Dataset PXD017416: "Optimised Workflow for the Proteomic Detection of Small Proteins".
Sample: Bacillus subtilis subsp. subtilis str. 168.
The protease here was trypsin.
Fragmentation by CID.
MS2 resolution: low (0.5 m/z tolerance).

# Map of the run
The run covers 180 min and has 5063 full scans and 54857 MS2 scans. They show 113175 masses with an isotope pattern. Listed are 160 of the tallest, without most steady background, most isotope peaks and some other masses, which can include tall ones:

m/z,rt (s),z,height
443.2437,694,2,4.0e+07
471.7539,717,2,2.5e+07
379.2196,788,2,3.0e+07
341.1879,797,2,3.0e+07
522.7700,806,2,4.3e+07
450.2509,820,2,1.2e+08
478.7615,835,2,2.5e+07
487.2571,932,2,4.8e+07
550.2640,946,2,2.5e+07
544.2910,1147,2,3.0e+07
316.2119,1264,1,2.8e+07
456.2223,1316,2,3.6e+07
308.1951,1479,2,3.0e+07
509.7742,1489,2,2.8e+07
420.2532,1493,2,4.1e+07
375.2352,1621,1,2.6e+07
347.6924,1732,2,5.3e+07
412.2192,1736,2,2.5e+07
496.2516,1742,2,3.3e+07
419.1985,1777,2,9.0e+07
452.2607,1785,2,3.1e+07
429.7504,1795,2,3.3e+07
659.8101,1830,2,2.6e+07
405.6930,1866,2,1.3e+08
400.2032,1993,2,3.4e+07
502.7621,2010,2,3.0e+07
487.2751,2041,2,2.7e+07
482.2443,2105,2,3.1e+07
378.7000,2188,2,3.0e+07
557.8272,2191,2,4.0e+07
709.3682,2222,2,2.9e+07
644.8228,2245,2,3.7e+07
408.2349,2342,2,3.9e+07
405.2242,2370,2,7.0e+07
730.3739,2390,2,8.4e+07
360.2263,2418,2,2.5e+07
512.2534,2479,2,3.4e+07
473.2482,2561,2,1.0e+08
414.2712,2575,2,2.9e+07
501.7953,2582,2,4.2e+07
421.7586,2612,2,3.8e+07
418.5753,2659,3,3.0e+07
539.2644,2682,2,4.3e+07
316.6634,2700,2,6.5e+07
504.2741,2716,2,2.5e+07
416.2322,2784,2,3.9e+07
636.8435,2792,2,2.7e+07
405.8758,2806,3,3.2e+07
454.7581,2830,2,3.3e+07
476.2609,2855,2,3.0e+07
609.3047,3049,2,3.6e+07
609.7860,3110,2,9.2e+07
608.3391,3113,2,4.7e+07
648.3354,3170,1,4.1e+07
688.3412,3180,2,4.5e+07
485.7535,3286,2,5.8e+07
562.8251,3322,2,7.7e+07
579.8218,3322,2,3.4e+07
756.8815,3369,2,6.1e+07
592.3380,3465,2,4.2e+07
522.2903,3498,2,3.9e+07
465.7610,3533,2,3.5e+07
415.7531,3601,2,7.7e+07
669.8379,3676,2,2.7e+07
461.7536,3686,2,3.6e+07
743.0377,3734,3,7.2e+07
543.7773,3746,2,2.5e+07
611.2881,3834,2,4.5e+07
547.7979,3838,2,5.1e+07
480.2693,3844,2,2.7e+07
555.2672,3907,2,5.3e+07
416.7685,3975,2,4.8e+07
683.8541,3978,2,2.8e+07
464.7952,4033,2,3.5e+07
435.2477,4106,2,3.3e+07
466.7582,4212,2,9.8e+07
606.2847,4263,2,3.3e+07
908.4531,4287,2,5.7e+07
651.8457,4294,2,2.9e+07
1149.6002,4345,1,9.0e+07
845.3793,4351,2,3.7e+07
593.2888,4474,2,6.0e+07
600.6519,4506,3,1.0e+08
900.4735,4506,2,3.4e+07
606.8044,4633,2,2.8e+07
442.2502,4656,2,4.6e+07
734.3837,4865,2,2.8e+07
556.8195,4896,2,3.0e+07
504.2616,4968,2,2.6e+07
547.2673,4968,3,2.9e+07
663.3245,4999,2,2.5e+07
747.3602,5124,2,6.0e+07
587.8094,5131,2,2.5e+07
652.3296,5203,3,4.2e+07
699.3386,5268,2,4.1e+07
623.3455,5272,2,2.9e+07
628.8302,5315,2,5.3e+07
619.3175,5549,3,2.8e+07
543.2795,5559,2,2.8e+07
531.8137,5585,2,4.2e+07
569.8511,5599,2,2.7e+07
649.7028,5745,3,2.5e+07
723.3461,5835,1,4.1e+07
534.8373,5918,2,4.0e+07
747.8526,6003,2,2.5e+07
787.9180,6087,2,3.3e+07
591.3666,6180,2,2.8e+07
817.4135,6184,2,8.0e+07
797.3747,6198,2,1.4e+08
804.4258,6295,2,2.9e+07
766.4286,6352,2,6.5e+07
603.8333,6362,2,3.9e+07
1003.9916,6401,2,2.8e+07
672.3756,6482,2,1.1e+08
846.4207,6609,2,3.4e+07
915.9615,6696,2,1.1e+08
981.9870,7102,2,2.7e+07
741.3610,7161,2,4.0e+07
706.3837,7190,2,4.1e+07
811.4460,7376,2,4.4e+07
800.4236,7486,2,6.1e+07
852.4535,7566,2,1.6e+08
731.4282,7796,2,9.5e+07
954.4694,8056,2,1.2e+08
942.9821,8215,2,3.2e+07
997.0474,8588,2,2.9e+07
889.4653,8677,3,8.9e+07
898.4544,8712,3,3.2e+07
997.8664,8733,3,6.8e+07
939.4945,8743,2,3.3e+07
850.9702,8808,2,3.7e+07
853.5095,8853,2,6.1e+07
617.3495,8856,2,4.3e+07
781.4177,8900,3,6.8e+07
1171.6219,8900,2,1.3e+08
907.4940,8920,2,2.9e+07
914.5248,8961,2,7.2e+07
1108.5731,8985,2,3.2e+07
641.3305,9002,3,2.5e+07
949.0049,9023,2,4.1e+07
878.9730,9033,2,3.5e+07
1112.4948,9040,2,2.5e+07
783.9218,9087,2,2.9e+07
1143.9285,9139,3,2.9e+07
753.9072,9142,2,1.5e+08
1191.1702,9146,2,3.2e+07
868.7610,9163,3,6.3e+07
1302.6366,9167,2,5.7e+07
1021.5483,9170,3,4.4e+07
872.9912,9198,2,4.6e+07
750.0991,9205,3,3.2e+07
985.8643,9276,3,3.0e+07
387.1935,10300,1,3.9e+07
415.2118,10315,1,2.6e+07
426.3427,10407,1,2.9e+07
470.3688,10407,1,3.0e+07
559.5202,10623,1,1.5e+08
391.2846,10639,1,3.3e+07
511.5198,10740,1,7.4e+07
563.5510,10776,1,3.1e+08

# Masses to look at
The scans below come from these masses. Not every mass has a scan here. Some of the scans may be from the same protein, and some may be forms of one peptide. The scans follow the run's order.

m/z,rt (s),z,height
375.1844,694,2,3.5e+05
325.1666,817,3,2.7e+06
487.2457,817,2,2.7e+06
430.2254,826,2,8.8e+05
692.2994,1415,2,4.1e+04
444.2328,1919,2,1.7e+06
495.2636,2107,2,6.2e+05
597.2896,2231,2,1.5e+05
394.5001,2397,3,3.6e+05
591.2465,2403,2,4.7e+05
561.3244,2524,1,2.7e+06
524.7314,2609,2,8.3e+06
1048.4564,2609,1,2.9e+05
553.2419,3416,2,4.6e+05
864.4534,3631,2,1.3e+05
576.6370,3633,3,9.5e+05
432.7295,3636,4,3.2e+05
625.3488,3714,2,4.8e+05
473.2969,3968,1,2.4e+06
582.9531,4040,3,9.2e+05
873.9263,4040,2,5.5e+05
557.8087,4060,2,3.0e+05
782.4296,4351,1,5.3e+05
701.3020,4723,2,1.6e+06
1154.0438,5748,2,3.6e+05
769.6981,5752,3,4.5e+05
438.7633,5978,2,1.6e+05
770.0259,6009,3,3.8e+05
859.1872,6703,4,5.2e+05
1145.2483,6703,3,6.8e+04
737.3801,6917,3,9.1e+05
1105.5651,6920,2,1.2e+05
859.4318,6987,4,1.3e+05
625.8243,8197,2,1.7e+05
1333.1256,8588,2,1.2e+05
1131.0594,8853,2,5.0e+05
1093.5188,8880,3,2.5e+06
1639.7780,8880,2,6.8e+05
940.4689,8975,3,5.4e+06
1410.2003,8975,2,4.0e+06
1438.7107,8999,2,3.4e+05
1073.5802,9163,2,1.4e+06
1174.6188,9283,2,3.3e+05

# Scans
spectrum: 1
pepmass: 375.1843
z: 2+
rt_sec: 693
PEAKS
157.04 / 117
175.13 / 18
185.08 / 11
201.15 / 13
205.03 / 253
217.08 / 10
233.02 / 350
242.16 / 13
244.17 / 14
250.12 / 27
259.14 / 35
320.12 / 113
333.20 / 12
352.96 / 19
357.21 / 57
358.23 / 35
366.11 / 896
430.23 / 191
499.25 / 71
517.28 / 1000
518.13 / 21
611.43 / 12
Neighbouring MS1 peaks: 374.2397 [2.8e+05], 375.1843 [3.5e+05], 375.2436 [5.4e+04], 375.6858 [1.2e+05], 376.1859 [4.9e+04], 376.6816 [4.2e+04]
Sequence: TMSPASR (0.95)
Protein: Putative aldehyde dehydrogenase DhaS (dhaS, O34660)
What each peak is: 175.13 [y1] | 333.20 [y3] | 430.23 [y4] | 517.28 [y5] | 259.14 [y5^2] | 233.02 [b2] | 320.12 [b3] | 157.04 [y1-H2O] | 499.25 [y5-H2O] | 250.12 [y5-H2O^2] | 205.03 [a2] | 366.11 [p-H2O^2] | 518.13 [y5+i]

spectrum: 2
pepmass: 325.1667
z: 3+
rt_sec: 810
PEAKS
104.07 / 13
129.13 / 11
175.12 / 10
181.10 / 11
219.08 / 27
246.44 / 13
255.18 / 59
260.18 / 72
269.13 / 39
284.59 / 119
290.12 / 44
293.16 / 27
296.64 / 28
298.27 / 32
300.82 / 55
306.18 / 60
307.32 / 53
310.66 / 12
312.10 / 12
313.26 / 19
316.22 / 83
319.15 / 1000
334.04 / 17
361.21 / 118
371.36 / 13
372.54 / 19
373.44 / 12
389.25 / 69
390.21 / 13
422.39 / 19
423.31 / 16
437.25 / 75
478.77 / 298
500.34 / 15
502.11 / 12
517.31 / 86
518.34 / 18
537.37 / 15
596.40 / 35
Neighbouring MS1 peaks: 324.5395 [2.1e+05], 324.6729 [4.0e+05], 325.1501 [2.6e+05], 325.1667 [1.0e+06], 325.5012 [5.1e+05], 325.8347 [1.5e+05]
Sequence: QAHYIADR (0.99)
Protein: Putative aldehyde dehydrogenase DhaS (dhaS, O34660)
What each peak is: 290.12 [y2] | 361.21 [y3] | 298.27 [b5-H2O^2]

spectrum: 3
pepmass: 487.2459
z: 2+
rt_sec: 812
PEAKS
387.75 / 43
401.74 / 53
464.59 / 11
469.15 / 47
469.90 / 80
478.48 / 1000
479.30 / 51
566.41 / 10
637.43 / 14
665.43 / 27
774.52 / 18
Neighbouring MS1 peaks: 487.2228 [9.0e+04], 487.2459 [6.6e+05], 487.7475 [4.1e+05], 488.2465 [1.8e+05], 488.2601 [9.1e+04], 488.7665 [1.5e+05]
Sequence: QAHYIADR (0.90)
Protein: Putative aldehyde dehydrogenase DhaS (dhaS, O34660)
What each peak is: 387.75 [y6^2] | 478.48 [p-H2O^2]

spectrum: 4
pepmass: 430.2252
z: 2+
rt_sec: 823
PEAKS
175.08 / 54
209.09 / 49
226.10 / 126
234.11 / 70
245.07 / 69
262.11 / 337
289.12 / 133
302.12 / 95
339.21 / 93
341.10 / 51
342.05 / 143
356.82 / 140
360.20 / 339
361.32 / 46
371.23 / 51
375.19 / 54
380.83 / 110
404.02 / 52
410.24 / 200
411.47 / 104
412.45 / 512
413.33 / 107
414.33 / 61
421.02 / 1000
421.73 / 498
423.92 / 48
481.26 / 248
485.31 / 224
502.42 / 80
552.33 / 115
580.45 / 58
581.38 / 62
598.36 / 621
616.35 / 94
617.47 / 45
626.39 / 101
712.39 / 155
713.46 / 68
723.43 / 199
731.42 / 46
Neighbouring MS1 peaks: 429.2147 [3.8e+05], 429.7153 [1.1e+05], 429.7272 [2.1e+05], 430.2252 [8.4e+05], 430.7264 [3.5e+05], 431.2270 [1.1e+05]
Sequence: FNLNHSK (0.99)
Protein: Lipoate-protein ligase LplJ (lplJ, O07608)
What each peak is: 371.23 [y3] | 485.31 [y4] | 598.36 [y5] | 712.39 [y6] | 356.82 [y6^2] | 262.11 [b2] | 375.19 [b3] | 626.39 [b5] | 580.45 [y5-H2O] | 581.38 [y5-NH3] | 245.07 [b2-NH3] | 421.02 [p-H2O^2]

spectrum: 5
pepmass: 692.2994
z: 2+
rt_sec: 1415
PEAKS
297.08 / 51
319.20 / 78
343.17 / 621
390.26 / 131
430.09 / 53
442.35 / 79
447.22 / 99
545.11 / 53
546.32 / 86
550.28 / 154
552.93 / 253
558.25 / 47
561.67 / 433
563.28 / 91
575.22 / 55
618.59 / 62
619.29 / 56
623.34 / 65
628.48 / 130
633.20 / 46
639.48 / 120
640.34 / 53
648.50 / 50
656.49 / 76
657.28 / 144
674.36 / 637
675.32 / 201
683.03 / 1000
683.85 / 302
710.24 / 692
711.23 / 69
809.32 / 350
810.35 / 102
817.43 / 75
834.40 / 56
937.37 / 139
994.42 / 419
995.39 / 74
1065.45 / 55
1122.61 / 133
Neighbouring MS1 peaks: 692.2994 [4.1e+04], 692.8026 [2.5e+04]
Sequence: FNQGQVC(+57.02)C(+57.02)AGSR (0.99)
Protein: Putative aldehyde dehydrogenase DhaS (dhaS, O34660)
What each peak is: 319.20 [y3] | 550.28 [y5] | 710.24 [y6] | 809.32 [y7] | 937.37 [y8] | 994.42 [y9] | 561.67 [y10^2] | 447.22 [b4] | 575.22 [b5] | 674.36 [b6] | 834.40 [b7] | 1065.45 [b9] | 552.93 [y10-H2O^2] | 430.09 [b4-NH3] | 558.25 [b5-NH3] | 656.49 [b6-H2O] | 657.28 [b6-NH3] | 817.43 [b7-NH3] | 390.26 [y4 or b3] | 1122.61 [y10 or b10] | 683.03 [p-H2O^2] | 675.32 [b6+i] | 711.23 [y6+i] | 810.35 [y7+i] | 995.39 [y9+i]

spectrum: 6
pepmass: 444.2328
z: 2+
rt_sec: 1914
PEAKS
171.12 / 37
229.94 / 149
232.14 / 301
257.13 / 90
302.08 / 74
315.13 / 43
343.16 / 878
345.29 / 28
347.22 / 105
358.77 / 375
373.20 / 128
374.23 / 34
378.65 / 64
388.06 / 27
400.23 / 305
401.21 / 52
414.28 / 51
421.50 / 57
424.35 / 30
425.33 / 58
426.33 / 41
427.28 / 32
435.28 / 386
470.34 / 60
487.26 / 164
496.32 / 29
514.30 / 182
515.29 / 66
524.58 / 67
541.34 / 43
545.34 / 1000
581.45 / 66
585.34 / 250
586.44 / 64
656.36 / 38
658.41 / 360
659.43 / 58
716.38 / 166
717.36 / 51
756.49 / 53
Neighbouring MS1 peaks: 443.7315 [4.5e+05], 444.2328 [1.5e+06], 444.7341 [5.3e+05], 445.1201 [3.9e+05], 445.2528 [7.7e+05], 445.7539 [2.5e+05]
Sequence: NDIVVDGR (0.95)
Protein: Lipoate-protein ligase LplJ (lplJ, O07608)
What each peak is: 232.14 [y2] | 347.22 [y3] | 545.34 [y5] | 658.41 [y6] | 229.94 [b2] | 343.16 [b3] | 541.34 [b5] | 656.36 [b6] | 756.49 [y7-NH3] | 424.35 [b4-H2O] | 315.13 [a3] | 414.28 [a4] | 435.28 [p-H2O^2] | 659.43 [y6+i]

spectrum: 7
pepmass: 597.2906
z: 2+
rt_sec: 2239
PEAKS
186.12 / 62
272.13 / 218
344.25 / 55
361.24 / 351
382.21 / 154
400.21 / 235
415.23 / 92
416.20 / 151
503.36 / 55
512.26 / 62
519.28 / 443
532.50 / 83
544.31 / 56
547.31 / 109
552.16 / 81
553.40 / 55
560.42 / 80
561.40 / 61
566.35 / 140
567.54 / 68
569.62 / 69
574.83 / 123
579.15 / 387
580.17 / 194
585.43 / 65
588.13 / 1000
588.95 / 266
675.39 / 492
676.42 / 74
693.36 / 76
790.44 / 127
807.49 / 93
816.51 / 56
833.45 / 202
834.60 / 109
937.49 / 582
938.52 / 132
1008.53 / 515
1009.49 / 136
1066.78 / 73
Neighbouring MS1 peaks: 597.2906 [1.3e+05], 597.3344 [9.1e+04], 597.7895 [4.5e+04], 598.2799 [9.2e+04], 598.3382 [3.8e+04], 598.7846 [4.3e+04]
Sequence: (+57.02)-KAFDQGEWR (0.75); else K(+57.02)AFDQGEWR (0.10)
Protein: Putative aldehyde dehydrogenase DhaS (dhaS, O34660)
What each peak is (top candidate): 361.24 [y2] | 547.31 [y4] | 675.39 [y5] | 790.44 [y6] | 937.49 [y7] | 1008.53 [y8] | 186.12 [b1] | 519.28 [b4] | 833.45 [b7] | 344.25 [y2-NH3] | 816.51 [b7-NH3] | 588.13 [p-H2O^2] | 834.60 [b7+i] | 938.52 [y7+i] | 1009.49 [y8+i]

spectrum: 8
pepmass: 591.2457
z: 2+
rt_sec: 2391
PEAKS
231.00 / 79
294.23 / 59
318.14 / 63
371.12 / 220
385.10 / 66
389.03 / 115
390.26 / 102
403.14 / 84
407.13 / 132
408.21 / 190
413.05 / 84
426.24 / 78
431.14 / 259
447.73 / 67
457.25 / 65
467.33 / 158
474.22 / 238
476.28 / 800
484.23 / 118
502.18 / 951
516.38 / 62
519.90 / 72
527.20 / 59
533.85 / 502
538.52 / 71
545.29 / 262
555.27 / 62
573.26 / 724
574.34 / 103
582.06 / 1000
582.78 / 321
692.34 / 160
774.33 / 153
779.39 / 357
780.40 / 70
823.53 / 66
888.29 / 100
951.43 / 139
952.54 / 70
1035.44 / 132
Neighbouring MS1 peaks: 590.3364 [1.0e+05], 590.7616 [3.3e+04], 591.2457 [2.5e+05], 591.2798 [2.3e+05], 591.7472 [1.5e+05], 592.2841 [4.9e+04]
Sequence: DDGDSFHNFK (0.99)
Protein: Lipoate-protein ligase LplJ (lplJ, O07608)
What each peak is: 294.23 [y2] | 408.21 [y3] | 545.29 [y4] | 692.34 [y5] | 779.39 [y6] | 447.73 [y7^2] | 951.43 [y8] | 476.28 [y8^2] | 533.85 [y9^2] | 231.00 [b2] | 403.14 [b4] | 774.33 [b7] | 888.29 [b8] | 1035.44 [b9] | 527.20 [y4-H2O] | 467.33 [y8-H2O^2] | 385.10 [b4-H2O] | 582.06 [p-H2O^2] | 780.40 [y6+i] | 952.54 [y8+i]

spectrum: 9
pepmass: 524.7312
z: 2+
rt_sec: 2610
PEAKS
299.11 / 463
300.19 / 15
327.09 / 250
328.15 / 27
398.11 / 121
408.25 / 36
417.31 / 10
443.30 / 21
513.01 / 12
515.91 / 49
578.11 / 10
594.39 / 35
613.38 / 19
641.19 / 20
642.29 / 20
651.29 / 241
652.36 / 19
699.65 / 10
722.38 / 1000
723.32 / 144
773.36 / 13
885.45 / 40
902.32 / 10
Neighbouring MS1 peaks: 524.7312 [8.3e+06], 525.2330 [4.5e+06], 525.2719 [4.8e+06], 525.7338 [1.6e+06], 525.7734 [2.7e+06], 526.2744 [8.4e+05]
Sequence: YYAGWC(+57.02)TK (0.99)
Protein: Putative aldehyde dehydrogenase DhaS (dhaS, O34660)
What each peak is: 408.25 [y3] | 594.39 [y4] | 651.29 [y5] | 722.38 [y6] | 885.45 [y7] | 443.30 [y7^2] | 327.09 [b2] | 398.11 [b3] | 902.32 [b7] | 299.11 [a2] | 515.91 [p-H2O^2] | 652.36 [y5+i] | 723.32 [y6+i]

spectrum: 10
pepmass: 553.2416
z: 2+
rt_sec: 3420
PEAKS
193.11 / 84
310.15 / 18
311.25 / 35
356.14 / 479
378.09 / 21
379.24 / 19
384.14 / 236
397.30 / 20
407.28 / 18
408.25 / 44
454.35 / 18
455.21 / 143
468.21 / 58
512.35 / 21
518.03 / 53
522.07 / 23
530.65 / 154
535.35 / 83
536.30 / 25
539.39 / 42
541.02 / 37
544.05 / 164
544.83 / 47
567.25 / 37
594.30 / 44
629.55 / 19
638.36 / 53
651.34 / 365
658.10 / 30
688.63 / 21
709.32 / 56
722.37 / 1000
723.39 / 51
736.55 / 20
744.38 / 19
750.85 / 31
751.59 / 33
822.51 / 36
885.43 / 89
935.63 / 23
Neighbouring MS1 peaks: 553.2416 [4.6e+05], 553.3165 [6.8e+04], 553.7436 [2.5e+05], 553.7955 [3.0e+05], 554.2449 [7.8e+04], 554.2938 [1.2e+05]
Relative to scan 9, the neutral mass is about 57.02 Da heavier. Recurring here: scan 9's y3, y4, y5, y6 and y7. Moved by the same mass: scan 9's b2 to 384.14, b3 to 455.21.
Sequence: (+57.02)-YYAGWC(+57.02)TK (0.85); else other (0.15)
Protein: Putative aldehyde dehydrogenase DhaS (dhaS, O34660)
What each peak is: 408.25 [y3] | 594.30 [y4] | 651.34 [y5] | 722.37 [y6] | 885.43 [y7] | 384.14 [b2] | 455.21 [b3] | 512.35 [b4] | 193.11 [a1] | 356.14 [a2] | 544.05 [p-H2O^2] | 723.39 [y6+i]

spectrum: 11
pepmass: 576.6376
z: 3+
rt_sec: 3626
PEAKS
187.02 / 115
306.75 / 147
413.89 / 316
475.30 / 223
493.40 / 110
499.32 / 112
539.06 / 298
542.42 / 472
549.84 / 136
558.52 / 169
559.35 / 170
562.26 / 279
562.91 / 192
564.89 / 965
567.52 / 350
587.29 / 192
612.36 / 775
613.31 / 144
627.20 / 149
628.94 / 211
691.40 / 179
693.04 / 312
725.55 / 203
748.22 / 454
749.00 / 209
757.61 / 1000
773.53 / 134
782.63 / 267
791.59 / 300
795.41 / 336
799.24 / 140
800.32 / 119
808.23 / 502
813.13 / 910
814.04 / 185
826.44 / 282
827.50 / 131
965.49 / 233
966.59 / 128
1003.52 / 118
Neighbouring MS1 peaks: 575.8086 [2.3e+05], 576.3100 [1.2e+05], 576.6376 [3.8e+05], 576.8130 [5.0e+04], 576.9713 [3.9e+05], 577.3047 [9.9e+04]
Sequence: LTEKDWETIHQISK (0.99)
Protein: Lipoate-protein ligase LplJ (lplJ, O07608)
What each peak is: 475.30 [y4] | 612.36 [y5] | 306.75 [y5^2] | 725.55 [y6] | 826.44 [y7] | 413.89 [y7^2] | 628.94 [y10^2] | 693.04 [y11^2] | 757.61 [y12^2] | 808.23 [y13^2] | 539.06 [y13^3] | 587.29 [b5] | 773.53 [b6] | 1003.52 [b8] | 627.20 [b10^2] | 691.40 [b11^2] | 748.22 [b12^2] | 791.59 [b13^2] | 562.26 [y9-H2O^2] | 549.84 [b9-H2O^2] | 782.63 [b13-H2O^2] | 613.31 [y5+i] | 827.50 [y7+i]

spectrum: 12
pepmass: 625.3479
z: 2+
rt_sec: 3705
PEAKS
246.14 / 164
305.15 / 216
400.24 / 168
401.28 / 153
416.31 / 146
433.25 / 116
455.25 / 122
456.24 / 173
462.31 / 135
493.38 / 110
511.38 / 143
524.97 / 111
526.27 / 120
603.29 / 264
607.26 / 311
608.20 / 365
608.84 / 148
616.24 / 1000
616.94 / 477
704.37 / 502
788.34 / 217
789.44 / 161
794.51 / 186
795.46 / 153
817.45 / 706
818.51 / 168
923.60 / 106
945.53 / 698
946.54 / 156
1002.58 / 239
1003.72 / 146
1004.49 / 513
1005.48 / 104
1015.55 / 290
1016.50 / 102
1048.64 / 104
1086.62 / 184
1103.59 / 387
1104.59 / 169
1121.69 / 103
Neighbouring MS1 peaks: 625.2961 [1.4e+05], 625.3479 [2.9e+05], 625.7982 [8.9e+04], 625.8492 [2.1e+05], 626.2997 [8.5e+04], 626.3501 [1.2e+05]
Sequence: (+57.02)-RLETFLQGTK (0.65); else other (0.35)
Protein: Putative aldehyde dehydrogenase DhaS (dhaS, O34660), if the peptide is right
What each peak is: 305.15 [y3] | 433.25 [y4] | 794.51 [y7] | 923.60 [y8] | 462.31 [y8^2] | 456.24 [b3] | 704.37 [b5] | 817.45 [b6] | 945.53 [b7] | 1002.58 [b8] | 1103.59 [b9] | 416.31 [y4-NH3] | 1086.62 [b9-NH3] | 616.24 [p-H2O^2] | 818.51 [b6+i] | 946.54 [b7+i] | 1003.72 [b8+i] | 1104.59 [b9+i]

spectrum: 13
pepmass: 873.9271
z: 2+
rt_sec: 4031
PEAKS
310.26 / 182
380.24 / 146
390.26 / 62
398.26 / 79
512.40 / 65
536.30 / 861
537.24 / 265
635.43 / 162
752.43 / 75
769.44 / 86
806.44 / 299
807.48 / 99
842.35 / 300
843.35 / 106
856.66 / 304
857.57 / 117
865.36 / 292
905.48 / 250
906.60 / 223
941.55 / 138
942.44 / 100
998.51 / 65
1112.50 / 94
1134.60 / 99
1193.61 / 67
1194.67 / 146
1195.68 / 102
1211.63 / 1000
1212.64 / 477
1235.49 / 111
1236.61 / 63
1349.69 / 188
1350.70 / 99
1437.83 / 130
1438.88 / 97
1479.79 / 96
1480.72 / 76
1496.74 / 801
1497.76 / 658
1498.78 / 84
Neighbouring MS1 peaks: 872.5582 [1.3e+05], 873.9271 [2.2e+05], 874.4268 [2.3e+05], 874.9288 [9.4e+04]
Sequence: HIFNTNDVGNVPEYK (0.99)
Protein: Lipoate-protein ligase LplJ (lplJ, O07608)
What each peak is: 310.26 [y2] | 536.30 [y4] | 635.43 [y5] | 806.44 [y7] | 905.48 [y8] | 1134.60 [y10] | 1235.49 [y11] | 1349.69 [y12] | 1496.74 [y13] | 398.26 [b3] | 512.40 [b4] | 842.35 [b7] | 941.55 [b8] | 998.51 [b9] | 1112.50 [b10] | 1211.63 [b11] | 1437.83 [b13] | 1479.79 [y13-NH3] | 380.24 [b3-H2O] | 1193.61 [b11-H2O] | 1194.67 [b11-NH3] | 537.24 [y4+i] | 807.48 [y7+i] | 843.35 [b7+i] | 942.44 [b8+i] | 1195.68 [b11-NH3+i] | 1212.64 [b11+i] | 1236.61 [y11+i] | 1350.70 [y12+i] | 1438.88 [b13+i] | 1480.72 [y13-NH3+i] | 1497.76 [y13+i]

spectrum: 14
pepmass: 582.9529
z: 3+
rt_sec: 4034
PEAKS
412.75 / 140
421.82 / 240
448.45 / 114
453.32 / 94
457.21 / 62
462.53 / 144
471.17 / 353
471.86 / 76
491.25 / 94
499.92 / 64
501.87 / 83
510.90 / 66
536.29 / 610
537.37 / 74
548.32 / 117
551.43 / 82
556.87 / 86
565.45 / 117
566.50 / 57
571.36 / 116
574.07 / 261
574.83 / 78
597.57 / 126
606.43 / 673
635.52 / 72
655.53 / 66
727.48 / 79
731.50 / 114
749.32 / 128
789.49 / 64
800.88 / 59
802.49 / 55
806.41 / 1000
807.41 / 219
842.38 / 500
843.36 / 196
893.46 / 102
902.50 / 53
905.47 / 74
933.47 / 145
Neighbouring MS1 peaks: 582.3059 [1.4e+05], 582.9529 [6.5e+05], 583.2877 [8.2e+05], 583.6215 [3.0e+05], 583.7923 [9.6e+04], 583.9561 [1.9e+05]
The same neutral mass as scan 13, at another charge and at about the same time. Shared peaks include scan 13's b7, y4, y5, y7 and y8.
Sequence: HIFNTNDVGNVPEYK (0.99)
Protein: Lipoate-protein ligase LplJ (lplJ, O07608)
What each peak is: 536.29 [y4] | 635.52 [y5] | 749.32 [y6] | 806.41 [y7] | 905.47 [y8] | 453.32 [y8^2] | 510.90 [y9^2] | 727.48 [b6] | 842.38 [b7] | 421.82 [b7^2] | 471.17 [b8^2] | 499.92 [b9^2] | 556.87 [b10^2] | 606.43 [b11^2] | 800.88 [b14^2] | 501.87 [y9-H2O^2] | 412.75 [b7-H2O^2] | 537.37 [y4+i] | 807.41 [y7+i] | 843.36 [b7+i]

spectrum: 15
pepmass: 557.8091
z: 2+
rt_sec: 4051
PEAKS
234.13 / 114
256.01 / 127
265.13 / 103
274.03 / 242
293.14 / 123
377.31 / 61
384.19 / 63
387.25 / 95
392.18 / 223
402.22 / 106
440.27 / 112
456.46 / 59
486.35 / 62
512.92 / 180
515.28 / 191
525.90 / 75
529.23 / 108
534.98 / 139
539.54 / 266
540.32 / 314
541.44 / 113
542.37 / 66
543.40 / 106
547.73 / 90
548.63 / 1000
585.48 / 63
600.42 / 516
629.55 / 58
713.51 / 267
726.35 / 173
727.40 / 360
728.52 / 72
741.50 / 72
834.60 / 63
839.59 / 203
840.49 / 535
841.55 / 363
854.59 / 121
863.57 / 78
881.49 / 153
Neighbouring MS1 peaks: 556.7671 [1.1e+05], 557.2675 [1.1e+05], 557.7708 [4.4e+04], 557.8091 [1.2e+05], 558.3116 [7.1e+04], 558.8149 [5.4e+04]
Sequence: (+57.02)-DTQIGPLVSK (0.60); else D(+57.02)TQIGPLVSK (0.10); else other (0.30)
Protein: Putative aldehyde dehydrogenase DhaS (dhaS, O34660), if the peptide is right
What each peak is (top candidate): 234.13 [y2] | 543.40 [y5] | 600.42 [y6] | 713.51 [y7] | 841.55 [y8] | 274.03 [b2] | 402.22 [b3] | 515.28 [b4] | 881.49 [b8] | 384.19 [b3-H2O] | 863.57 [b8-H2O] | 548.63 [p-H2O^2]

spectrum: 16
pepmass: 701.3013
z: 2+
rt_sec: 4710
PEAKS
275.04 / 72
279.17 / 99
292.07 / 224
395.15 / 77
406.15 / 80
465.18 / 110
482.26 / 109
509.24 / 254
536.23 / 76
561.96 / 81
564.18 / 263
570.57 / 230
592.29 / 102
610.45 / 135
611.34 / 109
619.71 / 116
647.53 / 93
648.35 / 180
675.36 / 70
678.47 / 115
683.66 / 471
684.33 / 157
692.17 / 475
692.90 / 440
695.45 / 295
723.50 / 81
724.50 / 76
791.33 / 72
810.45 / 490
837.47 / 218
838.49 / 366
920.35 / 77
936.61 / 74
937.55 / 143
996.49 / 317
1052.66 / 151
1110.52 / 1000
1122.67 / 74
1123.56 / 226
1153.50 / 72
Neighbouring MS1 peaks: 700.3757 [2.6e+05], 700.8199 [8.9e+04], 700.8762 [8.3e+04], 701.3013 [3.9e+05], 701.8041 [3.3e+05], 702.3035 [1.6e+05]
Sequence: YQNWDWNYGR (0.99)
Protein: Lipoate-protein ligase LplJ (lplJ, O07608)
What each peak is: 395.15 [y3] | 509.24 [y4] | 695.45 [y5] | 810.45 [y6] | 996.49 [y7] | 1110.52 [y8] | 619.71 [y9^2] | 292.07 [b2] | 406.15 [b3] | 592.29 [b4] | 275.04 [b2-NH3] | 1153.50 [b8-NH3] | 692.17 [p-H2O^2]

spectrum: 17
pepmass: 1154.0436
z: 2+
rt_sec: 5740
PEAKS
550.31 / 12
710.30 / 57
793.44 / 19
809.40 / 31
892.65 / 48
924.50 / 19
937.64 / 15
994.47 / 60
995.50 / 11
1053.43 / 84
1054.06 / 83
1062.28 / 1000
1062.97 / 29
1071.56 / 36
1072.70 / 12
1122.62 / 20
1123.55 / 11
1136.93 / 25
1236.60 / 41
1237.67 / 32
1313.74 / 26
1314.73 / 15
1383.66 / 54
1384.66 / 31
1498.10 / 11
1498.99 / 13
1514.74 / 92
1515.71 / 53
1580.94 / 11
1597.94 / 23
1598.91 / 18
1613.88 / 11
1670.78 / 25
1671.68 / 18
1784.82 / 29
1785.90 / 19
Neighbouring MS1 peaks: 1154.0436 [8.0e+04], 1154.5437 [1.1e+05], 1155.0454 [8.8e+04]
Against scan 5, this peptide measures about 923.49 Da heavier. The peaks in common include that scan's y5, y6, y7 and y9. Moved by the same mass: scan 5's b6 to 1597.94 (b16 here).
Sequence: AIPGALNGVMFNQGQVC(+57.02)C(+57.02)AGSR (0.99)
Protein: Putative aldehyde dehydrogenase DhaS (dhaS, O34660)
What each peak is: 550.31 [y5] | 710.30 [y6] | 809.40 [y7] | 994.47 [y9] | 1122.62 [y10] | 1236.60 [y11] | 1383.66 [y12] | 1514.74 [y13] | 1670.78 [y15] | 1784.82 [y16] | 1062.28 [y20^2] | 1071.56 [b11] | 1313.74 [b13] | 1597.94 [b16] | 995.50 [y9+i] | 1072.70 [b11+i] | 1123.55 [y10+i] | 1237.67 [y11+i] | 1314.73 [b13+i] | 1384.66 [y12+i] | 1515.71 [y13+i] | 1598.91 [b16+i] | 1671.68 [y15+i] | 1785.90 [y16+i]

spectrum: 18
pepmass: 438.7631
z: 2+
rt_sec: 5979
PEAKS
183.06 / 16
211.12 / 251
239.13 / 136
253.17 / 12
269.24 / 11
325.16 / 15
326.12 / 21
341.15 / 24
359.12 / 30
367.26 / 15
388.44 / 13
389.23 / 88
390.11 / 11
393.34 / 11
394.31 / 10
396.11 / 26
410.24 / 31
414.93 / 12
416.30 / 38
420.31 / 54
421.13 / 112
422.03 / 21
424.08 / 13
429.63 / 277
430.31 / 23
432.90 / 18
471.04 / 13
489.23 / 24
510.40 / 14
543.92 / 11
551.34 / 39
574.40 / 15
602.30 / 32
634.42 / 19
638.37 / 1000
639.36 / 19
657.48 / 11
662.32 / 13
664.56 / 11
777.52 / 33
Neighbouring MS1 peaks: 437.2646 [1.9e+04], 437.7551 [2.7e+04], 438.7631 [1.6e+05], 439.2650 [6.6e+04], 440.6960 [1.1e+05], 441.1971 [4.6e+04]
Sequence: not identified

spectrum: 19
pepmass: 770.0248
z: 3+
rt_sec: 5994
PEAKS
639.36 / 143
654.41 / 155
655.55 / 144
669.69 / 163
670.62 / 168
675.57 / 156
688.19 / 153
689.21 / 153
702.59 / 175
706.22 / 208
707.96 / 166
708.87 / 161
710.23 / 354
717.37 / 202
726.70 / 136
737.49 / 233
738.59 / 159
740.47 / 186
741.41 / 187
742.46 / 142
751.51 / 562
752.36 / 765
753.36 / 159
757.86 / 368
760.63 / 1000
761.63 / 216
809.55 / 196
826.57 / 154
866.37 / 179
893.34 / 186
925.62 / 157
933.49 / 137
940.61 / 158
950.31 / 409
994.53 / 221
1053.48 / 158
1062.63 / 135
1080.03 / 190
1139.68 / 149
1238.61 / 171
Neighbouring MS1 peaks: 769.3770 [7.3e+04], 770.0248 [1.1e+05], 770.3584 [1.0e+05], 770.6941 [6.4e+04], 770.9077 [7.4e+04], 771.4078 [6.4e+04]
Compared with scan 17, this peptide measures about 0.98 Da heavier. The peaks in common include that scan's y6, y7, y9 and y20^2.
Sequence: AIPGALN(+0.98)GVMFNQGQVC(+57.02)C(+57.02)AGSR (0.70); else other (0.30)
Protein: Putative aldehyde dehydrogenase DhaS (dhaS, O34660), if the peptide is right
What each peak is: 710.23 [y6] | 809.55 [y7] | 994.53 [y9] | 757.86 [y13^2] | 893.34 [y16^2] | 950.31 [y17^2] | 1062.63 [y20^2] | 925.62 [b10]

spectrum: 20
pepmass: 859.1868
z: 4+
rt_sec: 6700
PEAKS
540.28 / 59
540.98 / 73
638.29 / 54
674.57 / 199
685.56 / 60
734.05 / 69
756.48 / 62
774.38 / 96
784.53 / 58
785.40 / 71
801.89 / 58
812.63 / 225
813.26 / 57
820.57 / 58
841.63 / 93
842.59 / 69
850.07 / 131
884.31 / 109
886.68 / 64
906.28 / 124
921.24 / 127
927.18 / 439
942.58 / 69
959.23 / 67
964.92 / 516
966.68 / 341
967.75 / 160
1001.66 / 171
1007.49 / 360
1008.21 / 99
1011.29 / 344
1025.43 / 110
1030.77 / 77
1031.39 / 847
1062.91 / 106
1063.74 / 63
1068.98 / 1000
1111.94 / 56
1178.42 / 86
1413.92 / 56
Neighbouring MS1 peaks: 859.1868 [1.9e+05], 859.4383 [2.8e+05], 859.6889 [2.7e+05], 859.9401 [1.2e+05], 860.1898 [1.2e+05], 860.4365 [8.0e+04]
Sequence: TELAQLETLDNGKPINETTNGDIPLAIEHMR (0.99)
Protein: Putative aldehyde dehydrogenase DhaS (dhaS, O34660)
What each peak is: 685.56 [y5] | 756.48 [y6] | 966.68 [y8] | 540.28 [y9^2] | 734.05 [y13^2] | 784.53 [y14^2] | 906.28 [y16^2] | 1011.29 [y18^2] | 674.57 [y18^3] | 774.38 [y21^3] | 850.07 [y23^3] | 927.18 [y25^3] | 964.92 [y26^3] | 1007.49 [y27^3] | 1068.98 [y29^3] | 785.40 [b7] | 886.68 [b8] | 1413.92 [b13] | 1178.42 [b22^2] | 638.29 [b6-H2O] | 812.63 [b15^2 or y22^3] | 967.75 [y8+i]

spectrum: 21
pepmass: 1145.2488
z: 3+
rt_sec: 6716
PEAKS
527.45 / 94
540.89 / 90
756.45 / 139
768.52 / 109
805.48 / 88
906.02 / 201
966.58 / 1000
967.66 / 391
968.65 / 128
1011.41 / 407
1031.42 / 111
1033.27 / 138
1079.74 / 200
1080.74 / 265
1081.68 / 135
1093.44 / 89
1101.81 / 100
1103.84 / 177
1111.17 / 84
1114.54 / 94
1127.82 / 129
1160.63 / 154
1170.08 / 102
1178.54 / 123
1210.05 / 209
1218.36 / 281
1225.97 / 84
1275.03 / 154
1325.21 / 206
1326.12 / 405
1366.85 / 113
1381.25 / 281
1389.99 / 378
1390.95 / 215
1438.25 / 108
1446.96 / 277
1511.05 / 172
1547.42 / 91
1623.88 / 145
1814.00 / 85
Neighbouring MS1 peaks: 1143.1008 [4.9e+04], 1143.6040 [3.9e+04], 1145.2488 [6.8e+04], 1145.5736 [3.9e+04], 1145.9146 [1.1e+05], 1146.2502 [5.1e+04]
Same neutral mass as scan 20, at another charge and at about the same time. The peaks in common include scan 20's b22^2, y6, y8, y16^2 and y18^2.
Sequence: TELAQLETLDNGKPINETTNGDIPLAIEHMR (0.90)
Protein: Putative aldehyde dehydrogenase DhaS (dhaS, O34660)
What each peak is: 756.45 [y6] | 966.58 [y8] | 1079.74 [y9] | 906.02 [y16^2] | 1011.41 [y18^2] | 1103.84 [y20^2] | 1160.63 [y21^2] | 1218.36 [y22^2] | 1325.21 [y24^2] | 1389.99 [y25^2] | 1114.54 [b10] | 1623.88 [b15] | 1178.54 [b22^2] | 967.66 [y8+i]

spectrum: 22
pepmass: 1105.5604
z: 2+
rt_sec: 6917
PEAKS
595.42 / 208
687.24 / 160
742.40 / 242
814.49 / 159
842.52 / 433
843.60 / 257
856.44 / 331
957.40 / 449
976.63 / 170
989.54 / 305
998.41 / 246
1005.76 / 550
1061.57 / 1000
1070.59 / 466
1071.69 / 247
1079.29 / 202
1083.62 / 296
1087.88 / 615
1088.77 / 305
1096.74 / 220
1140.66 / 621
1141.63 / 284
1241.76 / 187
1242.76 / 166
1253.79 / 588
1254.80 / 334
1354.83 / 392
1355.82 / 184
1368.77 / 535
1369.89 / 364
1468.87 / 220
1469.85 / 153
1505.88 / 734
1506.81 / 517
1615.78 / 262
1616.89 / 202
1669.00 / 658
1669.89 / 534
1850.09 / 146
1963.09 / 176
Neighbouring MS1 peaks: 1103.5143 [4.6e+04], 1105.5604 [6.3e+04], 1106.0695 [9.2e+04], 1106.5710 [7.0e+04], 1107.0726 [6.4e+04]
Sequence: LSGGGAVYHDLGNLNFSFITK (0.90)
Protein: Lipoate-protein ligase LplJ (lplJ, O07608)
What each peak is: 595.42 [y5] | 742.40 [y6] | 856.44 [y7] | 1083.62 [y9] | 1140.66 [y10] | 1253.79 [y11] | 1368.77 [y12] | 1505.88 [y13] | 1669.00 [y14] | 1005.76 [y19^2] | 842.52 [b9] | 957.40 [b10] | 1070.59 [b11] | 1241.76 [b13] | 1354.83 [b14] | 1468.87 [b15] | 1615.78 [b16] | 1850.09 [b18] | 1963.09 [b19] | 814.49 [a9] | 1096.74 [p-H2O^2] | 843.60 [b9+i] | 1071.69 [b11+i] | 1141.63 [y10+i] | 1242.76 [b13+i] | 1254.80 [y11+i] | 1355.82 [b14+i] | 1369.89 [y12+i] | 1469.85 [b15+i] | 1506.81 [y13+i] | 1616.89 [b16+i] | 1669.89 [y14+i]

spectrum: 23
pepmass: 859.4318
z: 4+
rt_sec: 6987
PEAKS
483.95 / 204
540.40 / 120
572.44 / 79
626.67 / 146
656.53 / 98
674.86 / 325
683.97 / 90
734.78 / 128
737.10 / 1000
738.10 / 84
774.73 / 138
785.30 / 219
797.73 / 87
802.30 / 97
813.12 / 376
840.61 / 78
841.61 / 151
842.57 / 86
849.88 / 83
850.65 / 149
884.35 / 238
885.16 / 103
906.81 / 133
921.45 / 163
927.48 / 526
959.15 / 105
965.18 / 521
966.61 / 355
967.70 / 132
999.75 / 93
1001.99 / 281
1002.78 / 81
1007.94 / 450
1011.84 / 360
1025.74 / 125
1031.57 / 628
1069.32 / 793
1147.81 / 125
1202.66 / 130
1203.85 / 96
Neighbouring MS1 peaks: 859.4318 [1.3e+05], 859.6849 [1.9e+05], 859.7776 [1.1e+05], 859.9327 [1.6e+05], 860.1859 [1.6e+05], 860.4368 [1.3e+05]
Relative to scan 20, the neutral mass is about 0.98 Da heavier. The peaks in common include scan 20's y8, y9^2, y18^3, y21^3, y25^3, y26^3, y27^3 and y29^3.
Sequence: TELAQLETLDNGKPINETTN(+0.98)GDIPLAIEHMR (0.80); else other (0.20)
Protein: Putative aldehyde dehydrogenase DhaS (dhaS, O34660), if the peptide is right
What each peak is: 572.44 [y4] | 966.61 [y8] | 483.95 [y8^2] | 540.40 [y9^2] | 683.97 [y12^2] | 849.88 [y15^2] | 906.81 [y16^2] | 1011.84 [y18^2] | 674.86 [y18^3] | 774.73 [y21^3] | 850.65 [y23^3] | 884.35 [y24^3] | 927.48 [y25^3] | 965.18 [y26^3] | 1007.94 [y27^3] | 1031.57 [y28^3] | 1069.32 [y29^3] | 656.53 [b6] | 785.30 [b7] | 840.61 [y15-H2O^2] | 967.70 [y8+i]

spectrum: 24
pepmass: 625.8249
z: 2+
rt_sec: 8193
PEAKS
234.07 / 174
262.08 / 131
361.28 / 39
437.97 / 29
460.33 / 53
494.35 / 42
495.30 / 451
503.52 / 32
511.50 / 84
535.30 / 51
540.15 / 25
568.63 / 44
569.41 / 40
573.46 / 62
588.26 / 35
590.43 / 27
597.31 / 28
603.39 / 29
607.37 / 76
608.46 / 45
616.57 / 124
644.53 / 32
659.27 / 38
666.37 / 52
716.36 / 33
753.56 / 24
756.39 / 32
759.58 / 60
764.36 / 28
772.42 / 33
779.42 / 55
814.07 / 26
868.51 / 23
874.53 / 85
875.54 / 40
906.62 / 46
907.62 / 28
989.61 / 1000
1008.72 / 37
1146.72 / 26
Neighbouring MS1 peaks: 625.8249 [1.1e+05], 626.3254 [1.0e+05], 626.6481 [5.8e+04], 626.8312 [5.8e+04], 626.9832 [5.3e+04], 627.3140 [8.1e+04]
Sequence: NFPLLMAMWK (0.99)
Protein: Putative aldehyde dehydrogenase DhaS (dhaS, O34660)
What each peak is: 535.30 [y4] | 666.37 [y5] | 779.42 [y6] | 989.61 [y8] | 495.30 [y8^2] | 262.08 [b2] | 716.36 [b6] | 874.53 [y7-H2O] | 234.07 [a2] | 616.57 [p-H2O^2]

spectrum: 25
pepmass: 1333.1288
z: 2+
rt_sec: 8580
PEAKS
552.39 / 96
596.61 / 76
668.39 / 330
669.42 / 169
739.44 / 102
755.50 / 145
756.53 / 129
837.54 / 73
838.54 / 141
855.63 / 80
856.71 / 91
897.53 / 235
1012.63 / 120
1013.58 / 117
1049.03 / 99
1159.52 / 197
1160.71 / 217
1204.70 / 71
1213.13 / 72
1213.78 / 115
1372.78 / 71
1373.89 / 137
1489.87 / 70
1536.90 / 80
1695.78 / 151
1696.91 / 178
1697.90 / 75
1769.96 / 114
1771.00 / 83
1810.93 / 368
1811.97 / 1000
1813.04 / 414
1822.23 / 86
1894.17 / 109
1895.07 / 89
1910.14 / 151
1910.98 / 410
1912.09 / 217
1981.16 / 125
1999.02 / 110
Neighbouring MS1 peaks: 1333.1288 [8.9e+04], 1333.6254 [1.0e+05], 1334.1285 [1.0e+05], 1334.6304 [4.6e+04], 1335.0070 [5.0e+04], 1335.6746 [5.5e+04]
Sequence: LQAGTVWVN(+0.98)C(+57.02)YNVFDAASPFGGYK (0.50); else LQAGTVWVNC(+57.02)YN(+0.98)VFDAASPFGGYK (0.35); else other (0.15)
Protein: Putative aldehyde dehydrogenase DhaS (dhaS, O34660)
What each peak is (top candidate): 668.39 [y6] | 755.50 [y7] | 897.53 [y9] | 1012.63 [y10] | 1159.52 [y11] | 1372.78 [y13] | 1695.78 [y15] | 1810.93 [y16] | 1910.14 [y17] | 756.53 [b7] | 855.63 [b8] | 1910.98 [b17] | 552.39 [b6-H2O] | 739.44 [b7-NH3] | 837.54 [b8-H2O] | 838.54 [b8-NH3] | 1489.87 [b13-NH3] | 1811.97 [a16] | 669.42 [y6+i] | 1696.91 [y15+i] | 1912.09 [b17+i]

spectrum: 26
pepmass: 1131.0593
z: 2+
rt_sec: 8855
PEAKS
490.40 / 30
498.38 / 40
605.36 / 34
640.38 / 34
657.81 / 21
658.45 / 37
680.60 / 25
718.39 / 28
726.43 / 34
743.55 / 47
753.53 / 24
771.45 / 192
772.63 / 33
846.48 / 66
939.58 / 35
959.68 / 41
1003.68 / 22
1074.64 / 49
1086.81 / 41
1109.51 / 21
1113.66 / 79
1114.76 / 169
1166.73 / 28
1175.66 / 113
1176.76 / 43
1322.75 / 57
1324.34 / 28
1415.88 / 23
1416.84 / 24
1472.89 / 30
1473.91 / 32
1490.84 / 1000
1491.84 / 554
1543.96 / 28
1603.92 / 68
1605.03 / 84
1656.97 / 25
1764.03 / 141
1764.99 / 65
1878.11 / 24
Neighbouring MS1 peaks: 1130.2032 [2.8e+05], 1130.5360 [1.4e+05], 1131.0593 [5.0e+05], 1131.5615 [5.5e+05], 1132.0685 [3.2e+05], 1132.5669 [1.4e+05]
Sequence: GVDLIC(+57.02)IPAFTDIQIDGEER (0.99)
Protein: Stage V sporulation protein S (spoVS, P45693)
What each peak is: 490.40 [y4] | 605.36 [y5] | 718.39 [y6] | 846.48 [y7] | 959.68 [y8] | 1074.64 [y9] | 1175.66 [y10] | 1322.75 [y11] | 1490.84 [y13] | 1603.92 [y14] | 1764.03 [y15] | 498.38 [b5] | 658.45 [b6] | 771.45 [b7] | 939.58 [b9] | 1086.81 [b10] | 1415.88 [b13] | 1543.96 [b14] | 1656.97 [b15] | 1472.89 [y13-H2O] | 1473.91 [y13-NH3] | 640.38 [b6-H2O] | 753.53 [b7-H2O] | 743.55 [a7] | 772.63 [b7+i] | 1176.76 [y10+i] | 1416.84 [b13+i] | 1491.84 [y13+i] | 1605.03 [y14+i] | 1764.99 [y15+i]

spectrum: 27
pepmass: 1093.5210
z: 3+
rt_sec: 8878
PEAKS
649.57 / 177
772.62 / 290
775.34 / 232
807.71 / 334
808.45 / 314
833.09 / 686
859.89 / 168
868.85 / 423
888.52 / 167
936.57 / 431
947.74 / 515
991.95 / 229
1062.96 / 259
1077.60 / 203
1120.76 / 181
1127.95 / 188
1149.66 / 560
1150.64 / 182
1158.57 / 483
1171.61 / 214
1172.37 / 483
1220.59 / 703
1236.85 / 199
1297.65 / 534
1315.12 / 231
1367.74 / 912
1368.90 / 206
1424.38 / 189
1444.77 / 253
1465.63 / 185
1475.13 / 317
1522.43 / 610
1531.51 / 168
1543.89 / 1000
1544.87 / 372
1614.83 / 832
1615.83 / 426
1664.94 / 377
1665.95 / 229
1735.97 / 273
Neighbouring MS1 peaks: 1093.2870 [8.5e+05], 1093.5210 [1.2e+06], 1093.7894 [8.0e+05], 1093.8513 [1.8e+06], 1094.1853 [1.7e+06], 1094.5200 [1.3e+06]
Sequence: AVTGGSC(+57.02)PFEAGYFVAPTVFANVEDEMTIAK (0.90)
Protein: Putative aldehyde dehydrogenase DhaS (dhaS, O34660)
What each peak is: 936.57 [y8] | 1149.66 [y10] | 1220.59 [y11] | 1367.74 [y12] | 1664.94 [y15] | 833.09 [y15^2] | 1735.97 [y16] | 868.85 [y16^2] | 991.95 [y18^2] | 1077.60 [b11] | 1297.65 [b13] | 649.57 [b13^2] | 1444.77 [b14] | 1543.89 [b15] | 772.62 [b15^2] | 1614.83 [b16] | 1172.37 [b23^2] | 1236.85 [b24^2] | 1424.38 [b27^2] | 1475.13 [b28^2] | 1531.51 [b29^2] | 947.74 [b19-H2O^2] | 1522.43 [b29-H2O^2] | 807.71 [b16^2 or y7] | 1150.64 [y10+i] | 1368.90 [y12+i] | 1544.87 [b15+i] | 1615.83 [b16+i] | 1665.95 [y15+i]

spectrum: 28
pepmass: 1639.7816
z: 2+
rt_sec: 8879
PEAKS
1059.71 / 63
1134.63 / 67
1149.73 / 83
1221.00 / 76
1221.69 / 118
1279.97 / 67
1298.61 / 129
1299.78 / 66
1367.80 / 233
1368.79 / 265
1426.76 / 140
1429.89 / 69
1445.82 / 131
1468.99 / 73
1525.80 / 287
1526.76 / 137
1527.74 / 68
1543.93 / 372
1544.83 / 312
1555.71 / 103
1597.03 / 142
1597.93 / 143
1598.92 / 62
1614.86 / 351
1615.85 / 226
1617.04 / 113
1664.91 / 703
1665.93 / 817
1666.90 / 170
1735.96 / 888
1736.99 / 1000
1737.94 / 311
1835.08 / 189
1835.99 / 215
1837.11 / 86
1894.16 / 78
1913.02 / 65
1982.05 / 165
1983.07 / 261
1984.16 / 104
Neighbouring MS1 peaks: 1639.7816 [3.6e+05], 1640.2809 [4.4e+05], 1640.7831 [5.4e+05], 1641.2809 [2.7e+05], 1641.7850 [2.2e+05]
The same neutral mass as scan 27, at another charge and at about the same time. The peaks in common include that scan's b15, b16, y10, y12, y15 and y16.
Sequence: AVTGGSC(+57.02)PFEAGYFVAPTVFANVEDEMTIAK (0.90)
Protein: Putative aldehyde dehydrogenase DhaS (dhaS, O34660)
What each peak is: 1149.73 [y10] | 1367.80 [y12] | 1664.91 [y15] | 1735.96 [y16] | 1835.08 [y17] | 1982.05 [y18] | 1134.63 [b12] | 1543.93 [b15] | 1614.86 [b16] | 1059.71 [b11-H2O] | 1426.76 [b14-H2O] | 1525.80 [b15-H2O] | 1894.16 [b19-H2O] | 1526.76 [b15-H2O+i] | 1544.83 [b15+i] | 1615.85 [b16+i] | 1665.93 [y15+i] | 1736.99 [y16+i] | 1835.99 [y17+i]

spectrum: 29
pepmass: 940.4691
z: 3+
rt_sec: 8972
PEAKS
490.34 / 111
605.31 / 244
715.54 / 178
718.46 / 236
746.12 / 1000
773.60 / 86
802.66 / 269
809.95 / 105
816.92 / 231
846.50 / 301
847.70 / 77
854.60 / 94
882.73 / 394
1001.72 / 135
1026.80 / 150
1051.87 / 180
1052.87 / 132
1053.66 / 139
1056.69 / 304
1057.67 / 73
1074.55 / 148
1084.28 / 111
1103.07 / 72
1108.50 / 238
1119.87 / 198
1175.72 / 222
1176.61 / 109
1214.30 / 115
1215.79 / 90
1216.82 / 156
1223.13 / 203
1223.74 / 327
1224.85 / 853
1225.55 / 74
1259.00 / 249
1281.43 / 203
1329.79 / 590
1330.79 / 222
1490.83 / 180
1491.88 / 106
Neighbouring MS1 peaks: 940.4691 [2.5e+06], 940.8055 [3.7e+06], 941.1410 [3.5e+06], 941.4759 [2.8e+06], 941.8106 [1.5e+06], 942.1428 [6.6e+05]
Relative to scan 26, the neutral mass is about 558.28 Da heavier. Shared peaks include scan 26's y4, y5, y6, y7, y9, y10 and y13. Moved by the same mass: scan 26's b5 to 1056.69 (b11 here), b6 to 1216.82 (b12 here), b7 to 1329.79 (b13 here).
Sequence: GFVAPSGVDLIC(+57.02)IPAFTDIQIDGEER (0.90)
Protein: Stage V sporulation protein S (spoVS, P45693)
What each peak is: 490.34 [y4] | 605.31 [y5] | 718.46 [y6] | 846.50 [y7] | 1074.55 [y9] | 1175.72 [y10] | 1490.83 [y13] | 746.12 [y13^2] | 802.66 [y14^2] | 882.73 [y15^2] | 1223.13 [y22^2] | 715.54 [b8] | 1056.69 [b11] | 1216.82 [b12] | 1329.79 [b13] | 1051.87 [b20^2] | 1108.50 [b21^2] | 1214.30 [y22-H2O^2] | 1259.00 [y23^2 or b24^2] | 847.70 [y7+i] | 1176.61 [y10+i] | 1330.79 [b13+i] | 1491.88 [y13+i]

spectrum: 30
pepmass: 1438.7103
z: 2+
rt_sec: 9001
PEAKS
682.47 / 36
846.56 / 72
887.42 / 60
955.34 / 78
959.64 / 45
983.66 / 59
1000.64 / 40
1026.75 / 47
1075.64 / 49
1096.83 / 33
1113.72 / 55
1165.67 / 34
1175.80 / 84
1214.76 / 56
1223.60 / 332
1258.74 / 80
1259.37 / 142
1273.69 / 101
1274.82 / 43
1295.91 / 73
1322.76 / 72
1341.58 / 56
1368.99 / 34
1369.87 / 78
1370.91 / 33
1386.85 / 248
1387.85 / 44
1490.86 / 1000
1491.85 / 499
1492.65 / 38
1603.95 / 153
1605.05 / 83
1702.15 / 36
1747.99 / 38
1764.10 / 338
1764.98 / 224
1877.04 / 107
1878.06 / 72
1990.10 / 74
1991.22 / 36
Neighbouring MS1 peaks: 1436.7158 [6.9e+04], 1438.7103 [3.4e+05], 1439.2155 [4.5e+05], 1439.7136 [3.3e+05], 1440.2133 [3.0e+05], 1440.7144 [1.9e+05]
Sequence: (+57.02)-GFVAPSGVDLIC(+57.02)IPAFTDIQIDGEER (0.35); else other (0.65)
Protein: Stage V sporulation protein S (spoVS, P45693), if the peptide is right
What each peak is: 846.56 [y7] | 959.64 [y8] | 1175.80 [y10] | 1322.76 [y11] | 1490.86 [y13] | 1603.95 [y14] | 1764.10 [y15] | 1877.04 [y16] | 1990.10 [y17] | 1223.60 [y22^2] | 1258.74 [y23^2] | 887.42 [b9] | 1000.64 [b10] | 1113.72 [b11] | 1273.69 [b12] | 1386.85 [b13] | 1702.15 [b16] | 1165.67 [y21-H2O^2] | 983.66 [b10-NH3] | 1274.82 [b12+i] | 1387.85 [b13+i] | 1491.85 [y13+i] | 1605.05 [y14+i] | 1764.98 [y15+i] | 1878.06 [y16+i] | 1991.22 [y17+i]

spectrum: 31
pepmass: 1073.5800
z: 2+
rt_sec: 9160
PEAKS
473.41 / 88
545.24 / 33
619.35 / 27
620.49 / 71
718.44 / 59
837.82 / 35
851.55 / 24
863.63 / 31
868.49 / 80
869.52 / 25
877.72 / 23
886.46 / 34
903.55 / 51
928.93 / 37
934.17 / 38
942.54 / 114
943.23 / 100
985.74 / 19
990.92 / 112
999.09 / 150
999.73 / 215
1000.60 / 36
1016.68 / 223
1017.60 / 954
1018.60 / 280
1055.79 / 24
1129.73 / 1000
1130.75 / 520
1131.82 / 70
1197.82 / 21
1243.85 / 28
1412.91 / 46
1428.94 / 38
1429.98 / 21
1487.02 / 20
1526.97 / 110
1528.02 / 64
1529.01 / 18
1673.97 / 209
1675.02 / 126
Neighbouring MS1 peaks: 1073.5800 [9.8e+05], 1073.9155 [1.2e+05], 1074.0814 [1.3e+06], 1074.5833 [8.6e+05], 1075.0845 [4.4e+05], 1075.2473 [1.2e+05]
Sequence: HEPVGVVGQIIPWNFPLLM (0.99)
Protein: Putative aldehyde dehydrogenase DhaS (dhaS, O34660)
What each peak is: 473.41 [y4] | 620.49 [y5] | 1017.60 [y8] | 1130.75 [y9] | 1243.85 [y10] | 1428.94 [y12] | 619.35 [b6] | 718.44 [b7] | 1016.68 [b10] | 1129.73 [b11] | 1412.91 [b13] | 1526.97 [b14] | 1673.97 [b15] | 942.54 [b17^2] | 999.09 [b18^2] | 886.46 [b9-NH3] | 999.73 [y8-H2O or b10-NH3] | 1018.60 [y8+i] | 1131.82 [y9+i] | 1429.98 [y12+i] | 1675.02 [b15+i]

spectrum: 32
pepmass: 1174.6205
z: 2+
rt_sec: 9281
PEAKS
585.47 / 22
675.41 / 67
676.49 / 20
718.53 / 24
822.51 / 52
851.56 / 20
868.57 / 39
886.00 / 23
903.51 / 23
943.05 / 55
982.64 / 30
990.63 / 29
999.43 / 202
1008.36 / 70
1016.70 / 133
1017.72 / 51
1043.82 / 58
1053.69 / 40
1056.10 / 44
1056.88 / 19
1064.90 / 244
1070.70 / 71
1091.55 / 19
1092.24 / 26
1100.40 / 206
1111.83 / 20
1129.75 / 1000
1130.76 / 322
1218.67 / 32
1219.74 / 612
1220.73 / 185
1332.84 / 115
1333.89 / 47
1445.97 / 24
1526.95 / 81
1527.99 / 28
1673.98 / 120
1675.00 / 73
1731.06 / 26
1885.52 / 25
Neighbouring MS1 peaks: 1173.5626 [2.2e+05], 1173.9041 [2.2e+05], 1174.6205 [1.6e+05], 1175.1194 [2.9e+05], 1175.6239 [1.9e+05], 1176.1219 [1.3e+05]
Against scan 31, this peptide measures about 202.08 Da heavier. Shared peaks include that scan's b7, b10, b11, b14, b15 and b18^2. Shifted by that mass: scan 31's y4 to 675.41 (y6 here), y5 to 822.51 (y7 here), y8 to 1219.74 (y10 here), y9 to 1332.84 (y11 here), y10 to 1445.97 (y12 here).
Sequence: HEPVGVVGQIIPWNFPLLMAM (0.99)
Protein: Putative aldehyde dehydrogenase DhaS (dhaS, O34660)
What each peak is: 675.41 [y6] | 822.51 [y7] | 1219.74 [y10] | 1332.84 [y11] | 1445.97 [y12] | 718.53 [b7] | 903.51 [b9] | 1016.70 [b10] | 1129.75 [b11] | 1526.95 [b14] | 1673.98 [b15] | 999.43 [b18^2] | 1064.90 [b19^2] | 1100.40 [b20^2] | 1111.83 [b11-H2O] | 676.49 [y6+i] | 1017.72 [b10+i] | 1130.76 [b11+i] | 1220.73 [y10+i] | 1333.89 [y11+i] | 1527.99 [b14+i] | 1675.00 [b15+i]

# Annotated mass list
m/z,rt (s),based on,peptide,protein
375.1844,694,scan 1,TMSPASR,dhaS
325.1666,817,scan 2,QAHYIADR,dhaS
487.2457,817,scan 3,QAHYIADR,dhaS
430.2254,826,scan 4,FNLNHSK,lplJ
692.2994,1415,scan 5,FNQGQVC(+57.02)C(+57.02)AGSR,dhaS
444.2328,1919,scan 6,NDIVVDGR,lplJ
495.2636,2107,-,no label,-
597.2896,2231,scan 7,(+57.02)-KAFDQGEWR (site uncertain),dhaS
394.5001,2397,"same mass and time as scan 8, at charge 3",DDGDSFHNFK,lplJ
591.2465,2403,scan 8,DDGDSFHNFK,lplJ
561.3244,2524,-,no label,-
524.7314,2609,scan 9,YYAGWC(+57.02)TK,dhaS
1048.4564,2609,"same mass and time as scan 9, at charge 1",YYAGWC(+57.02)TK,dhaS
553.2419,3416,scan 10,(+57.02)-YYAGWC(+57.02)TK,dhaS
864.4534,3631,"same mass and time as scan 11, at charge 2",LTEKDWETIHQISK,lplJ
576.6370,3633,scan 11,LTEKDWETIHQISK,lplJ
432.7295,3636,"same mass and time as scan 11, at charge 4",LTEKDWETIHQISK,lplJ
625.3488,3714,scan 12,(+57.02)-RLETFLQGTK (uncertain),"dhaS, if the peptide is right"
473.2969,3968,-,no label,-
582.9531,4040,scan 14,HIFNTNDVGNVPEYK,lplJ
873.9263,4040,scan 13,HIFNTNDVGNVPEYK,lplJ
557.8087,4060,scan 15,(+57.02)-DTQIGPLVSK (uncertain),"dhaS, if the peptide is right"
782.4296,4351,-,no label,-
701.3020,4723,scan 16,YQNWDWNYGR,lplJ
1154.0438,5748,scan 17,AIPGALNGVMFNQGQVC(+57.02)C(+57.02)AGSR,dhaS
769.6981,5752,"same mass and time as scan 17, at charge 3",AIPGALNGVMFNQGQVC(+57.02)C(+57.02)AGSR,dhaS
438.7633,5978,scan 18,no label,-
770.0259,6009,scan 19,AIPGALN(+0.98)GVMFNQGQVC(+57.02)C(+57.02)AGSR (uncertain),"dhaS, if the peptide is right"
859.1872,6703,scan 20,TELAQLETLDNGKPINETTNGDIPLAIEHMR,dhaS
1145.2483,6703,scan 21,TELAQLETLDNGKPINETTNGDIPLAIEHMR,dhaS
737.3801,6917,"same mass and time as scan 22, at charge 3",LSGGGAVYHDLGNLNFSFITK,lplJ
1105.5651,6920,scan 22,LSGGGAVYHDLGNLNFSFITK,lplJ
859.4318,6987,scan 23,TELAQLETLDNGKPINETTN(+0.98)GDIPLAIEHMR (uncertain),"dhaS, if the peptide is right"
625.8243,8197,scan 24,NFPLLMAMWK,dhaS
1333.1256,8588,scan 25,LQAGTVWVN(+0.98)C(+57.02)YNVFDAASPFGGYK (site uncertain),dhaS
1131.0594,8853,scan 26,GVDLIC(+57.02)IPAFTDIQIDGEER,spoVS
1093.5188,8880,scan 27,AVTGGSC(+57.02)PFEAGYFVAPTVFANVEDEMTIAK,dhaS
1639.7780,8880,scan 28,AVTGGSC(+57.02)PFEAGYFVAPTVFANVEDEMTIAK,dhaS
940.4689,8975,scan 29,GFVAPSGVDLIC(+57.02)IPAFTDIQIDGEER,spoVS
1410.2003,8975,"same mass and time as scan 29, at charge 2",GFVAPSGVDLIC(+57.02)IPAFTDIQIDGEER,spoVS
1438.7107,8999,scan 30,(+57.02)-GFVAPSGVDLIC(+57.02)IPAFTDIQIDGEER (only a guess),"spoVS, if the peptide is right"
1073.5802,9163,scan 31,HEPVGVVGQIIPWNFPLLM,dhaS
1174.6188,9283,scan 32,HEPVGVVGQIIPWNFPLLMAM,dhaS

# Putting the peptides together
- Scans 1, 2, 3, 5, 7, 9, 10, 17, 20, 21, 24, 25, 27, 28, 31 and 32: 12 peptides of Putative aldehyde dehydrogenase DhaS (dhaS, O34660). These scans cover residues 68-83, 99-137, 155-177, 284-305, 365-395 and 436-467 of its 495 residues. Scans 12, 15, 19 and 23 may belong here too.
- Scans 4, 6, 8, 11, 13, 14, 16 and 22: 7 peptides of Lipoate-protein ligase LplJ (lplJ, O07608). These scans cover residues 70-100, 123-130, 205-233, 236-245 and 249-255 of its 331 residues.
- Scans 26 and 29: 2 peptides of Stage V sporulation protein S (spoVS, P45693). These scans cover residues 51-76 of its 86 residues. Scan 30 may belong here too.